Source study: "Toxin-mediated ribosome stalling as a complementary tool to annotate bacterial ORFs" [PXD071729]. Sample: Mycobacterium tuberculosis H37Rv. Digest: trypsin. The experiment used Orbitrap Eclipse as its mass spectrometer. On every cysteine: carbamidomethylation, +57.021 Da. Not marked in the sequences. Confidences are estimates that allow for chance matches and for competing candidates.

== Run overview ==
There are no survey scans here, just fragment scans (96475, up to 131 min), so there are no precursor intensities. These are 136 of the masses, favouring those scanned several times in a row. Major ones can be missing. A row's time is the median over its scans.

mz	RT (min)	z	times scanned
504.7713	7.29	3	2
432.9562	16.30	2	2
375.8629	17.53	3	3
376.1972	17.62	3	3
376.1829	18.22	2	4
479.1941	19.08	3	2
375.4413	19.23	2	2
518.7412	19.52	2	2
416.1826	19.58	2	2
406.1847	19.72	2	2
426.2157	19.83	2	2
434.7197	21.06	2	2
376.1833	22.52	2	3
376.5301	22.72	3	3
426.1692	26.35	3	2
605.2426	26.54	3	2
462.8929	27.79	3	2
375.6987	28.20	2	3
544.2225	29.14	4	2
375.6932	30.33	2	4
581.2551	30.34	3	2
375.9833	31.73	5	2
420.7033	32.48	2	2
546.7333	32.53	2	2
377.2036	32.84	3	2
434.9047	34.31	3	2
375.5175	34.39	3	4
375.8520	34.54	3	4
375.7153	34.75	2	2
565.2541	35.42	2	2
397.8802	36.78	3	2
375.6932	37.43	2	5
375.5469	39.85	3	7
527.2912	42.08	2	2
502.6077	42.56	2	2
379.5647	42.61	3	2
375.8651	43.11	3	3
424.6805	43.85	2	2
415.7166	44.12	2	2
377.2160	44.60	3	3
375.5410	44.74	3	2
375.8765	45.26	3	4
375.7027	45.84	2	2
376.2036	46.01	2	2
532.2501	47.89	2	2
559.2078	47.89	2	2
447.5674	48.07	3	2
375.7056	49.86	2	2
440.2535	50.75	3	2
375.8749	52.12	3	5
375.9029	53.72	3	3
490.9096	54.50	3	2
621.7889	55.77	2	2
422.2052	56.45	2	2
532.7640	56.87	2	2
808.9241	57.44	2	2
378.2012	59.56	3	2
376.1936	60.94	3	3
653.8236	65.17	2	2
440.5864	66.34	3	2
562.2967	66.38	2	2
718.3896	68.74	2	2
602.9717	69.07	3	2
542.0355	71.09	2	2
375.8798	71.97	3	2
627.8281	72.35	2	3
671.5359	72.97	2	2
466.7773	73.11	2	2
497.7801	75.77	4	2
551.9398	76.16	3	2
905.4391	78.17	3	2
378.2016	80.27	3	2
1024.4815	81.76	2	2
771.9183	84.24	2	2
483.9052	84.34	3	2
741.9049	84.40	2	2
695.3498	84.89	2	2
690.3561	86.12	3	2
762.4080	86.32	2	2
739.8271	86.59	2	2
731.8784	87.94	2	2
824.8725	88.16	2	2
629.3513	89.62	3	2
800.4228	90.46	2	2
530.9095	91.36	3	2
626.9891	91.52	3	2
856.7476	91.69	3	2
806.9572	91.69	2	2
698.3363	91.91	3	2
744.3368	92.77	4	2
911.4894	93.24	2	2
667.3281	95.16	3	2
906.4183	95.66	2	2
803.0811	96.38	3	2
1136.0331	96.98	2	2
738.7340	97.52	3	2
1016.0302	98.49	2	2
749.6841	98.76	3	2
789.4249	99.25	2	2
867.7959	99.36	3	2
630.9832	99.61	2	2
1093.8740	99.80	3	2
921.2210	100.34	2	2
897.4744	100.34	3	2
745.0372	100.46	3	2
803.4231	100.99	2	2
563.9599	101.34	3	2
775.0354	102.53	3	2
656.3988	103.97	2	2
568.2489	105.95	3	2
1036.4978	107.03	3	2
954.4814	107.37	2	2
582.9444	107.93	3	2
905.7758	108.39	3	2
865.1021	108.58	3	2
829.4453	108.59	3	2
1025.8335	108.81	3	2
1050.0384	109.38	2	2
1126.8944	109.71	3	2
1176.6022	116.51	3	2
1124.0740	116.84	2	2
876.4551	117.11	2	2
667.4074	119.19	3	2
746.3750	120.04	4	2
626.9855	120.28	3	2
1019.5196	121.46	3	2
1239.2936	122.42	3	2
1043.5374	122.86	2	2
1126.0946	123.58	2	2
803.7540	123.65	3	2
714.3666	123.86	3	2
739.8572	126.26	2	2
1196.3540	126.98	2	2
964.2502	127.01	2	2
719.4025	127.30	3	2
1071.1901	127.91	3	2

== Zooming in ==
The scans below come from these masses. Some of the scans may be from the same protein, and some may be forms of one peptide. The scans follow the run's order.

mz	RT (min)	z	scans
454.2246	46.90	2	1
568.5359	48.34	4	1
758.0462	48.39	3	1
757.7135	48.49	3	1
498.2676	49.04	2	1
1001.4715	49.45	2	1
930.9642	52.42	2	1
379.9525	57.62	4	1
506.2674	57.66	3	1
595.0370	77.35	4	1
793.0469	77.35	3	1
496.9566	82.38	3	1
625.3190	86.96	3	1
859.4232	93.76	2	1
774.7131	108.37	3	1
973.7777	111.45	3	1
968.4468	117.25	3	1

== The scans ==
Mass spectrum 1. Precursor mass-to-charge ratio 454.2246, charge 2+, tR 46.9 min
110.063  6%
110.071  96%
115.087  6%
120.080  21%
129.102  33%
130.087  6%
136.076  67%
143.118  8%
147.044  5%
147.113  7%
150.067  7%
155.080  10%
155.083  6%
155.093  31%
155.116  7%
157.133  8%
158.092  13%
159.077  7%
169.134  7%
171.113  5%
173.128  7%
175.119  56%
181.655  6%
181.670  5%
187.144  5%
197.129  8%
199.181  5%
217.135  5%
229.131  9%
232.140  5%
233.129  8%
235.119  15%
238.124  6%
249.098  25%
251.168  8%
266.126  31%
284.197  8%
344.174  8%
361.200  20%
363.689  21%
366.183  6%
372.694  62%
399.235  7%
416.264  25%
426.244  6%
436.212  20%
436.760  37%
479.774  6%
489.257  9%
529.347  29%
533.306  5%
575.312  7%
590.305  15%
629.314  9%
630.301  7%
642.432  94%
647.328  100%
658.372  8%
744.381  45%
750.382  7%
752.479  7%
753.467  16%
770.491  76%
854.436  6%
Labelled peaks:
- immonium Y, 136.076
- y(1)-NH3, 158.092
- y(1), 175.119
- a(2), 233.129
- y(2)-NH3, 344.174
- y(2), 361.200
- y(6)-H2O++, 363.689
- y(6)++, 372.694
- y(3), 489.257
- y(4), 590.305
- y(5)-H2O, 629.314
- y(5)-NH3, 630.301
- y(5), 647.328
- y(6), 744.381
Potential peptides: {"YPGTQWR": 0.99}
Source protein: 2-isopropylmalate synthase (leuA, P9WQB3)
Apparently also in the isolation window: HQLIGIAR/2 at m/z 454.28, with b(2) 266.126, y(4) 416.264, y(5) 529.347, y(6) 642.432, y(7) 770.491

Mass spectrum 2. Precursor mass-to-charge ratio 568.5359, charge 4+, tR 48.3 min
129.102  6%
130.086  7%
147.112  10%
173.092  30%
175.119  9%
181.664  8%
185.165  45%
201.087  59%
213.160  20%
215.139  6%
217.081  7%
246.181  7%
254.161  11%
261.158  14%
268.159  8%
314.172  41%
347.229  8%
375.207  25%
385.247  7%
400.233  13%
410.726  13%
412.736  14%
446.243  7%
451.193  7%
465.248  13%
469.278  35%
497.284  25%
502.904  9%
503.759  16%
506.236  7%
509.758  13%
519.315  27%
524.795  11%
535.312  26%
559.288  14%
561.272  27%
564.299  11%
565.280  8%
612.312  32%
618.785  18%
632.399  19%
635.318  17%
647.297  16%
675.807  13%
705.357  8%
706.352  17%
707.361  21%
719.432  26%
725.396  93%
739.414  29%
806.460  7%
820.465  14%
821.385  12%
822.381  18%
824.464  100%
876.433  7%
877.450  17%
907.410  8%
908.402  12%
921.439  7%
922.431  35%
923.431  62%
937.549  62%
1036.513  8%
Labelled peaks:
- y(1)-H2O, 129.102
- y(1)-NH3, 130.086
- y(1), 147.112
- y(2), 246.181
- b(4)++, 268.159
- y(3), 347.229
- b(6)++, 375.207
- b(7)++, 410.726
- b(8)++, 446.243
- b(9)++, 503.759
- y(5), 519.315
- b(4), 535.312
- b(10)++, 561.272
- b(11)++, 618.785
- y(6), 632.399
- b(12)++, 647.297
- b(13)++, 675.807
- y(7), 719.432
Potential peptides: {"IRQHVDAADDDGGTTSITATVK": 0.99}
Source protein: 2-isopropylmalate synthase (leuA, P9WQB3)
Apparently also in the isolation window: AEIVLDHVNK/2 at m/z 569.32, with b(2) 201.087, y(2) 261.158, b(3) 314.172, y(4) 497.284, y(5) 612.312, y(6) 725.396, y(7) 824.464, y(8) 937.549

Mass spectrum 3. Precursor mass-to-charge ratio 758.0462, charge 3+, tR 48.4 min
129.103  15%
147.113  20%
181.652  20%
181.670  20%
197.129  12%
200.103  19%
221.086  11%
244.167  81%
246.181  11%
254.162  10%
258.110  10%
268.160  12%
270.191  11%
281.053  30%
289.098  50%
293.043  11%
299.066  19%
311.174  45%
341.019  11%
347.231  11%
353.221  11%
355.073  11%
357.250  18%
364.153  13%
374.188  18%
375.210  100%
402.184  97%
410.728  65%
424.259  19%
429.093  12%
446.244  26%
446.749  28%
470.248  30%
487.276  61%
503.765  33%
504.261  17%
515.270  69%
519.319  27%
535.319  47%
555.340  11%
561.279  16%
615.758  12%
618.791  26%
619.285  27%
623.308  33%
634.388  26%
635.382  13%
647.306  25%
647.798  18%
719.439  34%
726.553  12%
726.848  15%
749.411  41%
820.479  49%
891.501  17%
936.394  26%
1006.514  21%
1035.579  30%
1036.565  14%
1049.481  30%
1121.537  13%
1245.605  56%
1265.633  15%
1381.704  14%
Labelled peaks:
- y(1)-H2O, 129.103
- y(1), 147.113
- y(2), 246.181
- int DAA, 258.110
- b(4)++, 268.160
- b(2), 270.191
- y(3), 347.231
- b(6)++, 375.210
- b(7)++, 410.728
- b(8)++, 446.244
- b(8)++ M+1, 446.749
- b(9)++, 503.765
- y(5), 519.319
- b(4), 535.319
- b(10)++, 561.279
- b(11)++, 618.791
- b(5), 634.388
- b(12)++, 647.306
- y(7), 719.439
- b(6), 749.411
- y(8), 820.479
- b(8), 891.501
- b(9), 1006.514
- y(11), 1035.579
- b(10), 1121.537
- y(13), 1265.633
Potential peptides: {"IRQHVDAADDDGGTTSITATVK via the M+1 peak": 0.99}
Source protein: 2-isopropylmalate synthase (leuA, P9WQB3)

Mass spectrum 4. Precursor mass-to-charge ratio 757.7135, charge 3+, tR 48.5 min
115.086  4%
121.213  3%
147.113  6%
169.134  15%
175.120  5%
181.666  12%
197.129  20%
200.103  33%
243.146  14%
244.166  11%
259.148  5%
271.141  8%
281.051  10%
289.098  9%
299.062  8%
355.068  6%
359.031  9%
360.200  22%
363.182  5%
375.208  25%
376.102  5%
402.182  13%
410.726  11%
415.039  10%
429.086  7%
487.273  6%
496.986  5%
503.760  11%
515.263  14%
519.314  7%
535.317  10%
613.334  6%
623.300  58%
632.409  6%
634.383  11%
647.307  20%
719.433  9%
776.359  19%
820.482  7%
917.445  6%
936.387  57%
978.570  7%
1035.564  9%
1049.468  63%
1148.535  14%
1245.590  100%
The same neutral mass as scan 2, at another charge and at about the same time. Recurring here: scan 2's b(6)++, b(7)++, b(9)++, b(12)++, y(1), y(5), y(6) and y(7).
Labelled peaks:
- y(1), 147.113
- b(6)++, 375.208
- b(7)++, 410.726
- b(9)++, 503.760
- y(5), 519.314
- b(4), 535.317
- y(6), 632.409
- b(5), 634.383
- b(12)++, 647.307
- y(7), 719.433
- y(8), 820.482
- y(10), 978.570
- y(11), 1035.564
Potential peptides: {"IRQHVDAADDDGGTTSITATVK": 0.99}
Source protein: 2-isopropylmalate synthase (leuA, P9WQB3)
Apparently also in the isolation window: AAGAPVICETADQGR/2 at m/z 758.36, with y(1) 175.120, b(3) 200.103, b(4) 271.141, y(3) 360.200, y(7) 776.359, y(8) 936.387, y(9) 1049.468, y(11) 1245.590

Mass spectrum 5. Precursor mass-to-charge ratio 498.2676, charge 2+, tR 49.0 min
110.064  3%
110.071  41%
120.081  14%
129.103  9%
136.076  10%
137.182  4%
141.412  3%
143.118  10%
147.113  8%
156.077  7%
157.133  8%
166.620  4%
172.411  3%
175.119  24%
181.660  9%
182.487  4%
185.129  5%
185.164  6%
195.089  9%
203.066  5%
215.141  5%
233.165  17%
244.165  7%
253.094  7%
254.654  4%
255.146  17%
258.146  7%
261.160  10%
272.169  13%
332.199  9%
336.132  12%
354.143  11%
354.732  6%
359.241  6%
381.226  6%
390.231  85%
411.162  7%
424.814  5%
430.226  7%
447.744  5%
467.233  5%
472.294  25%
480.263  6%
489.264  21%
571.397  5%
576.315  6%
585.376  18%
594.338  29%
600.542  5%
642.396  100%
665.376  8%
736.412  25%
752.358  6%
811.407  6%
Labelled peaks:
- immonium H, 110.071
- y(1), 175.119
- int HG, 195.089
- int DH, 253.094
- y(2)-NH3, 255.146
- int GLS, 258.146
- y(2), 272.169
- b(3)-H2O, 336.132
- b(3), 354.143
- y(7)-H2O++, 381.226
- y(7)++, 390.231
- b(4), 411.162
- y(8)++, 447.744
- y(4), 472.294
- precursor-H2O++, 489.264
- y(5), 585.376
- y(6), 642.396
Potential peptides: {"TDHGLSLPR": 0.99}
Source protein: 2-isopropylmalate synthase (leuA, P9WQB3)

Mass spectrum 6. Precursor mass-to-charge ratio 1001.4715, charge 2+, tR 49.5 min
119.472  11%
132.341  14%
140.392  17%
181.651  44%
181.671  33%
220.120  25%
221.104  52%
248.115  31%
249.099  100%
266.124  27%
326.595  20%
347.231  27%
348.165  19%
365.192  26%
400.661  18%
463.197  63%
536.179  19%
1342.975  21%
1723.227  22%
Labelled peaks:
- b(2)-H2O, 248.115
- b(2)-NH3, 249.099
- b(2), 266.124
- y(3), 347.231
- b(3)-NH3, 348.165
- b(3), 365.192
- b(4)-NH3, 463.197
Potential peptides: {"QHVDAADDDGGTTSITATVK": 0.60}
Source protein: 2-isopropylmalate synthase (leuA, P9WQB3), if the peptide is right

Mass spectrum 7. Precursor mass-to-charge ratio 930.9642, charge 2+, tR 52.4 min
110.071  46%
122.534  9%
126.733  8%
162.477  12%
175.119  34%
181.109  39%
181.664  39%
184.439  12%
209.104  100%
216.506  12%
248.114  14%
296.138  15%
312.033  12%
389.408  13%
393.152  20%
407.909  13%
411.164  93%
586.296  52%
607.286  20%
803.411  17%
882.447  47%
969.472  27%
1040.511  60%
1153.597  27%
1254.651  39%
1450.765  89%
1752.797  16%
Labelled peaks:
- immonium H, 110.071
- y(1), 175.119
- a(2), 181.109
- b(2), 209.104
- b(3), 296.138
- b(4)-H2O, 393.152
- b(4), 411.164
- y(6), 586.296
- b(6), 607.286
- b(8)-H2O, 803.411
- y(9), 882.447
- y(10), 969.472
- y(11), 1040.511
- y(12), 1153.597
- y(13), 1254.651
- y(15), 1450.765
Potential peptides: {"HASDPVTIASPAQPGEAGR": 0.99}
Source protein: 2-isopropylmalate synthase (leuA, P9WQB3)

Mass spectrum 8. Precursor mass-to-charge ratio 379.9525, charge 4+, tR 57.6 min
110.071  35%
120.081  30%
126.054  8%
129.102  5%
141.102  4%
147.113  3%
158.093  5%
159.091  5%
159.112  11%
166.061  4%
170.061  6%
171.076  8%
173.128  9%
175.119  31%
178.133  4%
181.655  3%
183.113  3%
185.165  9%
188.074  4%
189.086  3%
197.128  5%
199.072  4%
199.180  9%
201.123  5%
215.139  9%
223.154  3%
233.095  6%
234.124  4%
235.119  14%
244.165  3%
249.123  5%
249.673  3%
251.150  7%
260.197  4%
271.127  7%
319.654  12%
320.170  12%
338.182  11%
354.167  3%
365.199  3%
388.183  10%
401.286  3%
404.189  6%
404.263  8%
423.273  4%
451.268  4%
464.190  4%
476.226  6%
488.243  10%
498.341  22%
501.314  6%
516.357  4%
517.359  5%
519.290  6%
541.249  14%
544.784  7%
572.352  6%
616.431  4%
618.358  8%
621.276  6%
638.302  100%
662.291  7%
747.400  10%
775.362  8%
Labelled peaks:
- immonium H, 110.071
- y(1)-NH3, 158.093
- int LS-CO, 173.128
- y(1), 175.119
- int LS-H2O, 183.113
- a(2), 189.086
- b(2)-H2O, 199.072
- int LS, 201.123
- int LH-CO, 223.154
- int HP, 235.119
- int LH, 251.150
- y(4)++, 271.127
- y(5)++, 319.654
- int SLH-H2O, 320.170
- int SLH, 338.182
- y(6)++, 388.183
- y(3), 404.189
- int LSLH, 451.268
- int PHND, 464.190
- y(8)++, 488.243
- y(4), 541.249
- y(9)++, 544.784
- y(5)-NH3, 621.276
- y(5), 638.302
- y(6), 775.362
Potential peptides: {"ESVILSLHPHNDR": 0.99}
Source protein: 2-isopropylmalate synthase (leuA, P9WQB3)
Apparently also in the isolation window: FEIEVDTKR/3 at m/z 379.54, with y(3) 404.263, y(4) 519.290, y(5) 618.358, y(6) 747.400

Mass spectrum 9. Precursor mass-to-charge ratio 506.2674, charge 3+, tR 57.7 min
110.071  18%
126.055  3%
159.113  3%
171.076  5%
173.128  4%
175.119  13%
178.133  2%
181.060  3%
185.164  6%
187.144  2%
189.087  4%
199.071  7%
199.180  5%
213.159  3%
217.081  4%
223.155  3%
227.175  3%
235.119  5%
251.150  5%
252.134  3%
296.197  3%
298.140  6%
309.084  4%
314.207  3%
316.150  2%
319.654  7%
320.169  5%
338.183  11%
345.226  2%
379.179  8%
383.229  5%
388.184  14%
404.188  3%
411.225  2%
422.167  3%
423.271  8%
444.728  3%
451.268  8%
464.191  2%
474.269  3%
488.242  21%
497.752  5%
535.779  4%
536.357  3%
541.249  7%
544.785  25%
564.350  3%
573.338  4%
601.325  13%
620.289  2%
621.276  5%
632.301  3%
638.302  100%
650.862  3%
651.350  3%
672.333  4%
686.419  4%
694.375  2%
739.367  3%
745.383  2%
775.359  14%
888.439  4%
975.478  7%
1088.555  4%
The same neutral mass as scan 8, at another charge and at about the same time. Recurring here: that scan's y(3), y(4), y(5), y(5)++, y(6), y(6)++, y(8)++ and y(9)++.
Labelled peaks:
- immonium H, 110.071
- y(1), 175.119
- int VI-CO, 185.164
- a(2), 189.087
- b(2)-H2O, 199.071
- int IL-CO, 199.180
- int VI, 213.159
- b(2), 217.081
- int LH-CO, 223.155
- int IL, 227.175
- int HP, 235.119
- int LH, 251.150
- int ILS-H2O, 296.197
- b(3)-H2O, 298.140
- int ILS, 314.207
- b(3), 316.150
- y(5)++, 319.654
- int SLH-H2O, 320.169
- int SLH, 338.183
- y(6)-H2O++, 379.179
- y(6)++, 388.184
- y(3), 404.188
- b(4)-H2O, 411.225
- y(7)++, 444.728
- int LSLH, 451.268
- int PHND, 464.191
- y(8)++, 488.242
- y(9)-H2O++, 535.779
- y(4), 541.249
- y(9)++, 544.785
- y(10)++, 601.325
- y(5)-H2O, 620.289
- y(5)-NH3, 621.276
- y(5), 638.302
- y(11)++, 650.862
- y(12)++, 694.375
- y(6), 775.359
- y(7), 888.439
- y(8), 975.478
- y(9), 1088.555
Potential peptides: {"ESVILSLHPHNDR": 0.99}
Source protein: 2-isopropylmalate synthase (leuA, P9WQB3)

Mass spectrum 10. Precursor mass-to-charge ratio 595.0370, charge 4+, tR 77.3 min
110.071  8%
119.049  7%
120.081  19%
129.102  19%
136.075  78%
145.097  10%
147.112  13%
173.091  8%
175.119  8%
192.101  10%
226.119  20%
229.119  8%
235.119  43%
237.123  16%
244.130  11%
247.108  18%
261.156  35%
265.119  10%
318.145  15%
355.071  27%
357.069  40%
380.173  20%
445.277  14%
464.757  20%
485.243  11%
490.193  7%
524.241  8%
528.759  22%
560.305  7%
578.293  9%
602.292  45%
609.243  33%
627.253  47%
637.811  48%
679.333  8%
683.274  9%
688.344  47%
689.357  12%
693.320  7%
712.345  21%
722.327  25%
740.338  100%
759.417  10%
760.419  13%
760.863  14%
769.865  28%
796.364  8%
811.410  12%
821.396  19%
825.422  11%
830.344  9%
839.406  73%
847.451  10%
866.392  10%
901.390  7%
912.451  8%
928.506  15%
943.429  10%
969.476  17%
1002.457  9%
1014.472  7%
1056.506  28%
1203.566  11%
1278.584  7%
Labelled peaks:
- immonium H, 110.071
- immonium F, 120.081
- y(1)-H2O, 129.102
- immonium Y, 136.075
- int TA-CO, 145.097
- y(1), 147.112
- int TA, 173.091
- int DL, 229.119
- b(2), 235.119
- int YT-CO, 237.123
- y(2)-NH3, 244.130
- int YT-H2O, 247.108
- y(2), 261.156
- int YT, 265.119
- int PYG, 318.145
- b(3)-H2O, 380.173
- y(4), 445.277
- y(9)++, 485.243
- int PYGGD, 490.193
- y(10)++, 528.759
- y(5), 560.305
- y(11)++, 602.292
- b(6)-H2O, 609.243
- b(6), 627.253
- y(12)++, 637.811
- y(13)-H2O++, 679.333
- a(7), 712.345
- b(7)-H2O, 722.327
- b(7), 740.338
- y(14)-H2O++, 760.863
- y(14)++, 769.865
- a(8), 811.410
- b(8)-H2O, 821.396
- y(7), 825.422
- b(8), 839.406
- y(8), 912.451
- y(9), 969.476
- y(10), 1056.506
- y(11), 1203.566
Potential peptides: {"HPYGGDLVYTAFSGSHQDAINK": 0.99}
Source protein: 2-isopropylmalate synthase (leuA, P9WQB3)

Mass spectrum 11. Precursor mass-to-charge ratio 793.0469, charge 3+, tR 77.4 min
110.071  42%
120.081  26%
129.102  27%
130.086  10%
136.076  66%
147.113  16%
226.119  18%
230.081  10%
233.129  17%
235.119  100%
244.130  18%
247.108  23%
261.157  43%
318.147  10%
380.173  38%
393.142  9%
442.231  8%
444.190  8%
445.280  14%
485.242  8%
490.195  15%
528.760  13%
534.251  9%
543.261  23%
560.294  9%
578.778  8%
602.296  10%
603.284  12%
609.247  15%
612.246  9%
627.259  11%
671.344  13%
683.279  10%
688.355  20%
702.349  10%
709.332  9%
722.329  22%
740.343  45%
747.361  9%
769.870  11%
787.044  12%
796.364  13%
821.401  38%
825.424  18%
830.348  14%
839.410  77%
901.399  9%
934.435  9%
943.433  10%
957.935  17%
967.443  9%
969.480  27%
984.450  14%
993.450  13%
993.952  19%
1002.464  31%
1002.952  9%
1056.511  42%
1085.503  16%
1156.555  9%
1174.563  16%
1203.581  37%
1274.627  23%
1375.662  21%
Same neutral mass as scan 10, in a different charge state and at about the same time. Recurring here: scan 10's y(7), y(9), y(9)++, y(10), y(10)++, y(11), y(11)++ and y(14)++.
Labelled peaks:
- immonium H, 110.071
- immonium F, 120.081
- y(1)-H2O, 129.102
- y(1)-NH3, 130.086
- immonium Y, 136.076
- y(1), 147.113
- b(2), 235.119
- y(2)-NH3, 244.130
- y(2), 261.157
- int PYG, 318.147
- b(3)-H2O, 380.173
- int YGGD, 393.142
- y(4), 445.280
- y(9)++, 485.242
- int PYGGD, 490.195
- y(10)++, 528.760
- b(10)-H2O++, 543.261
- b(11)-H2O++, 578.778
- y(11)++, 602.296
- int PYGGDL, 603.284
- b(6)-H2O, 609.247
- b(6), 627.259
- y(6)-NH3, 671.344
- y(6), 688.355
- b(7)-H2O, 722.329
- b(7), 740.343
- y(21)+++, 747.361
- y(14)++, 769.870
- precursor-H2O+++, 787.044
- b(8)-H2O, 821.401
- y(7), 825.424
- b(8), 839.410
- b(18)-H2O++, 957.935
- y(9), 969.480
- b(9)-H2O, 984.450
- b(19)-H2O++, 993.450
- b(19)-NH3++, 993.952
- b(9), 1002.464
- y(10), 1056.511
- b(10)-H2O, 1085.503
- b(11)-H2O, 1156.555
- b(11), 1174.563
- y(11), 1203.581
- y(12), 1274.627
- y(13), 1375.662
Potential peptides: {"HPYGGDLVYTAFSGSHQDAINK": 0.99}
Source protein: 2-isopropylmalate synthase (leuA, P9WQB3)

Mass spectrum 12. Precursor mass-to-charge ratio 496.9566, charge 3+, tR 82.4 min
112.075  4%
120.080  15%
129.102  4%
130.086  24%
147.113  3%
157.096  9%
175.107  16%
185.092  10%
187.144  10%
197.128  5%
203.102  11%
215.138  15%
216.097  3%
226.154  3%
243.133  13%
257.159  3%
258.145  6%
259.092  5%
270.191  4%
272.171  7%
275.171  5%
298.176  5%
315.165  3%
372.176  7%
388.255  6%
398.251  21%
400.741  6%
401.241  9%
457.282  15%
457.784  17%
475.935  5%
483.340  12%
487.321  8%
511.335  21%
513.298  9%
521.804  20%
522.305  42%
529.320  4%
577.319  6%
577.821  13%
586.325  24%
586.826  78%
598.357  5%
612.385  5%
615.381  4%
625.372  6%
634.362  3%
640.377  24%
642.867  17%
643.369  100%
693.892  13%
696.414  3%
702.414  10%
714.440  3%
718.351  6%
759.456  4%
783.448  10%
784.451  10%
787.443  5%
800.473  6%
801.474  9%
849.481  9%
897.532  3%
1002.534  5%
Labelled peaks:
- immonium F, 120.080
- y(1)-H2O, 129.102
- y(1)-NH3, 130.086
- y(1), 147.113
- y(2)-H2O, 257.159
- y(2)-NH3, 258.145
- b(2), 270.191
- y(2), 275.171
- int SQV, 315.165
- y(3), 388.255
- b(3), 398.251
- a(4), 483.340
- y(4), 487.321
- b(4), 511.335
- y(5)-NH3, 598.357
- a(5), 612.385
- y(5), 615.381
- b(5), 640.377
- y(6), 702.414
- b(6), 787.443
- y(7), 849.481
- b(8), 1002.534
Potential peptides: {"RLQIEFSQVIQK": 0.99}
Source protein: 2-isopropylmalate synthase (leuA, P9WQB3)

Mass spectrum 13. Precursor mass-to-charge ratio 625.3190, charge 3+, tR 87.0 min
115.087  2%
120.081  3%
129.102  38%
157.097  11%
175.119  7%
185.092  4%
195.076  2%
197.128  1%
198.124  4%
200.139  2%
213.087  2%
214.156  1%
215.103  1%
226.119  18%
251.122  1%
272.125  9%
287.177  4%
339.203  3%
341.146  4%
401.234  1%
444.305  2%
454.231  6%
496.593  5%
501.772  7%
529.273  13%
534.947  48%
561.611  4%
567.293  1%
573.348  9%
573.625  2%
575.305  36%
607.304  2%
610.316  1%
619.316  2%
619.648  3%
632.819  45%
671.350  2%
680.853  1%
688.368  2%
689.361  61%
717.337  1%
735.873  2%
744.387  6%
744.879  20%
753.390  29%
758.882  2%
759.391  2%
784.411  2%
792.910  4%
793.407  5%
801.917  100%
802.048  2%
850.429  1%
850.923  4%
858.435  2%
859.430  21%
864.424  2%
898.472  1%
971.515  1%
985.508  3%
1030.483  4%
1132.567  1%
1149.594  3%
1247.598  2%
Labelled peaks:
- immonium F, 120.081
- a(2), 129.102
- b(2), 157.097
- y(1), 175.119
- int DP-CO, 185.092
- int PQ-CO, 198.124
- int DP, 213.087
- int VD, 215.103
- int PQ, 226.119
- b(3), 272.125
- y(4)++, 287.177
- int PQI, 339.203
- int DPQ, 341.146
- y(6)++, 401.234
- y(3), 444.305
- int DPQI, 454.231
- y(8)++, 501.772
- y(13)+++, 534.947
- y(4), 573.348
- y(9)++, 575.305
- b(6), 610.316
- precursor-H2O+++, 619.316
- precursor-NH3+++, 619.648
- y(10)++, 632.819
- y(5)-NH3, 671.350
- y(11)-NH3++, 680.853
- y(5), 688.368
- y(11)++, 689.361
- y(12)-H2O++, 744.387
- y(12)-NH3++, 744.879
- y(12)++, 753.390
- y(13)-H2O++, 792.910
- y(13)-NH3++, 793.407
- y(13)++, 801.917
- y(14)-NH3++, 850.923
- y(14)++, 859.430
- y(7)-NH3, 898.472
- y(8)-NH3, 985.508
- y(9)-NH3, 1132.567
- y(9), 1149.594
- y(10)-NH3, 1247.598
Potential peptides: {"GVDPQIDFSNIDEIRR": 0.99}
Source protein: 2-isopropylmalate synthase (leuA, P9WQB3)

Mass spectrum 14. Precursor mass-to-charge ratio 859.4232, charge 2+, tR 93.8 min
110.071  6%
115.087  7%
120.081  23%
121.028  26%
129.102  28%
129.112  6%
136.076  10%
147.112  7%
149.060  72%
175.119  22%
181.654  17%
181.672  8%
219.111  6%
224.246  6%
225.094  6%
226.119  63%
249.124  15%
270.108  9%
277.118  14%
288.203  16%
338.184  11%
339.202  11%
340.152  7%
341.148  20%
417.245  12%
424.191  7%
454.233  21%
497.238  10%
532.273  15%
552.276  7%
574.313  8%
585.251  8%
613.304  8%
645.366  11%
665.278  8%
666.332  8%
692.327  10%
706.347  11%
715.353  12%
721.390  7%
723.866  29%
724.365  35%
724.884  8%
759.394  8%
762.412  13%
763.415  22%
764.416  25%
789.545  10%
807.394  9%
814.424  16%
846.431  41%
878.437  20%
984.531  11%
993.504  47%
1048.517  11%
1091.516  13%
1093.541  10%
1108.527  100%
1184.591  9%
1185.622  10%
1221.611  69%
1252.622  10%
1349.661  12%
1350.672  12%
Relative to scan 13, this peptide measures about 156.10 Da lighter. The peaks in common include that scan's y(1). Moved by the same mass, divided by the ion's charge: that scan's y(3) to 288.203 (y(2) here), y(4) to 417.245 (y(3) here), y(5) to 532.273 (y(4) here), y(9) to 993.504 (y(8) here), y(13)++ to 723.866 (y(12)++ here).
Labelled peaks:
- immonium F, 120.081
- a(2), 129.102
- y(1), 175.119
- int PQ, 226.119
- y(2), 288.203
- int PQI, 339.202
- int DPQ, 341.148
- y(3), 417.245
- int DPQI, 454.233
- b(5), 497.238
- y(4), 532.273
- y(11)-H2O++, 666.332
- y(12)-NH3++, 715.353
- y(12)++, 723.866
- y(12)++ M+1, 724.365
- y(6), 759.394
- y(7), 846.431
- y(8), 993.504
- y(9), 1108.527
- y(10), 1221.611
- y(11), 1349.661
- y(11) M+1, 1350.672
Potential peptides: {"GVDPQIDFSNIDEIR": 0.99}
Source protein: 2-isopropylmalate synthase (leuA, P9WQB3)

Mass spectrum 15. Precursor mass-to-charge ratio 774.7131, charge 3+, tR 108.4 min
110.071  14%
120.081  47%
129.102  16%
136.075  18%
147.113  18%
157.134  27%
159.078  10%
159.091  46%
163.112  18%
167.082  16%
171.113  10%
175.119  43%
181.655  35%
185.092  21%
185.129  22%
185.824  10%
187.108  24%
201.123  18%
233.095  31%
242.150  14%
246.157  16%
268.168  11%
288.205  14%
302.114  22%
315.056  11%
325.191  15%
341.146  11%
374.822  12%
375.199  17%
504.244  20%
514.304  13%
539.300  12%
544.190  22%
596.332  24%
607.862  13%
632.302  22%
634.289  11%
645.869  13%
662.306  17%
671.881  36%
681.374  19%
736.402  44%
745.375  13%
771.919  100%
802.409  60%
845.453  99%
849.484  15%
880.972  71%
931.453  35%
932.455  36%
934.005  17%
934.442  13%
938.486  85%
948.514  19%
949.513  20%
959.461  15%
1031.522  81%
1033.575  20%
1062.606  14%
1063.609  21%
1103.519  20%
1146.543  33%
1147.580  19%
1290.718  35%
Labelled peaks:
- immonium F, 120.081
- immonium Y, 136.075
- immonium W, 159.091
- y(1), 175.119
- a(2), 233.095
- int APV, 268.168
- int WD, 302.114
- y(4), 514.304
- b(4)-H2O, 544.190
- y(11)++, 671.881
- y(12)++, 736.402
- y(13)++, 771.919
- y(14)++, 845.453
- y(15)++, 880.972
- y(16)++, 938.486
- y(17)++, 1031.522
Potential peptides: {"EMWDAFAEEYLAPVRPLER": 0.99}
Source protein: 2-isopropylmalate synthase (leuA, P9WQB3)
Apparently also in the isolation window: LALDAVHLDILDVEGLQEEAR/3 at m/z 773.75, with b(2) 185.129, y(2) 246.157, y(3) 375.199, y(4) 504.244, y(5) 632.302, y(7) 802.409, y(8) 931.453, b(9) 948.514

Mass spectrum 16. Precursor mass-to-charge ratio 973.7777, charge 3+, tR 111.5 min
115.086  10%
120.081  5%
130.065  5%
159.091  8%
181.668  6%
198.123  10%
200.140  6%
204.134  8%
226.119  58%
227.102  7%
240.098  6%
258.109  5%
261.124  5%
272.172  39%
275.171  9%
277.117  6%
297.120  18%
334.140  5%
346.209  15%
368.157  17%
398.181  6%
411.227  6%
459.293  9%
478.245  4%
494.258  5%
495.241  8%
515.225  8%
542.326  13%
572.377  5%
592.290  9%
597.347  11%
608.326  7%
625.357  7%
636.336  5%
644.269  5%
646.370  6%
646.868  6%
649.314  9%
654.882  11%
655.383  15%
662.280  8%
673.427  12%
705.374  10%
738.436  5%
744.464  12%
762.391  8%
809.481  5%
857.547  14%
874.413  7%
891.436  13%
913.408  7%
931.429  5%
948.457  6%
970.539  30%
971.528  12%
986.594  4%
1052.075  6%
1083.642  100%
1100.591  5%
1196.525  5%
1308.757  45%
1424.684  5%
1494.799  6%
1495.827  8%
Labelled peaks:
- immonium W, 159.091
- y(2), 272.172
- y(5), 597.347
- y(8), 970.539
Potential peptides: {"LDADAADCDVDDM(+15.99)LWQVPYLPIDPR": 0.60}
Source protein: 2-isopropylmalate synthase (leuA, P9WQB3), if the peptide is right
Apparently also in the isolation window: EQGAFEGPPPWNIGEPQPELATLIAAGK/3 at m/z 973.16, with y(2) 204.134, b(2) 258.109, y(3) 275.171, y(4) 346.209, y(5) 459.293, y(6) 572.377, b(6) 662.280, y(7) 673.427, y(8) 744.464, y(9) 857.547, b(9) 913.408, y(10) 986.594, y(11) 1083.642, y(13) 1308.757

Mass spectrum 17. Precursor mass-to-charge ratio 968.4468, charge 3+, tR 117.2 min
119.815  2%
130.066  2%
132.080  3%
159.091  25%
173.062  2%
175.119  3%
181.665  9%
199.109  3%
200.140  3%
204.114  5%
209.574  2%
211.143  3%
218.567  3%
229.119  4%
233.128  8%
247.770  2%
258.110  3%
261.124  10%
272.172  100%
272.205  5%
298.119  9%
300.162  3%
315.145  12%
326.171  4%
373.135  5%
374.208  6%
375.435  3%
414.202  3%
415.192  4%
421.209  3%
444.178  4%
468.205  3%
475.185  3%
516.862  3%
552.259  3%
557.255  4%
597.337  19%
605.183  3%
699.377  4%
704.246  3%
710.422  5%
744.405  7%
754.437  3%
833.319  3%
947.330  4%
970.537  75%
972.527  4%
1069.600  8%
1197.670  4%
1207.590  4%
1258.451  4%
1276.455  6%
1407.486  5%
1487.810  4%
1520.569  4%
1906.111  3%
Labelled peaks:
- immonium W, 159.091
- y(1), 175.119
- int LP, 211.143
- b(2), 229.119
- int PY-CO, 233.128
- int ADA, 258.110
- int PY, 261.124
- y(2), 272.172
- int WQ, 315.145
- int PID, 326.171
- int DADA, 373.135
- int PYL, 374.208
- b(5)-H2O, 468.205
- int DDML, 475.185
- b(6), 557.255
- y(5), 597.337
- y(6), 710.422
- b(9), 947.330
- y(8), 970.537
- y(9), 1069.600
- y(10), 1197.670
- b(12)-H2O, 1258.451
- b(12), 1276.455
- b(13), 1407.486
- b(14), 1520.569
Potential peptides: {"LDADAADCDVDDMLWQVPYLPIDPR": 0.99}
Source protein: 2-isopropylmalate synthase (leuA, P9WQB3)

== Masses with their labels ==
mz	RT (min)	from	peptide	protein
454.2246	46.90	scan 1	YPGTQWR	leuA
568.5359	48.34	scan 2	IRQHVDAADDDGGTTSITATVK	leuA
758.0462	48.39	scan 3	IRQHVDAADDDGGTTSITATVK via the M+1 peak	leuA
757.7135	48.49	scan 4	IRQHVDAADDDGGTTSITATVK	leuA
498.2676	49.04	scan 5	TDHGLSLPR	leuA
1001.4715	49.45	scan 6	QHVDAADDDGGTTSITATVK (uncertain)	leuA, if the peptide is right
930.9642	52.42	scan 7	HASDPVTIASPAQPGEAGR	leuA
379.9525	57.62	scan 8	ESVILSLHPHNDR	leuA
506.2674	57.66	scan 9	ESVILSLHPHNDR	leuA
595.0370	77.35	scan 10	HPYGGDLVYTAFSGSHQDAINK	leuA
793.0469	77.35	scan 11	HPYGGDLVYTAFSGSHQDAINK	leuA
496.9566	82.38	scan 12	RLQIEFSQVIQK	leuA
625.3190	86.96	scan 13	GVDPQIDFSNIDEIRR	leuA
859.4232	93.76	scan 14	GVDPQIDFSNIDEIR	leuA
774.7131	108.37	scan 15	EMWDAFAEEYLAPVRPLER	leuA
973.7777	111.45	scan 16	LDADAADCDVDDM(+15.99)LWQVPYLPIDPR (uncertain)	leuA, if the peptide is right
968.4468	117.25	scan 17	LDADAADCDVDDMLWQVPYLPIDPR	leuA

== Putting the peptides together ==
- Scans 1, 2, 3, 4, 5, 7, 8, 9, 10, 11, 12, 13, 14, 15 and 17: 11 peptides of 2-isopropylmalate synthase (leuA, P9WQB3). These scans cover residues 206-212, 278-290, 335-350, 364-385, 392-416, 443-463, 479-519 and 589-607 of its 644 residues. Scans 6 and 16 may belong here too.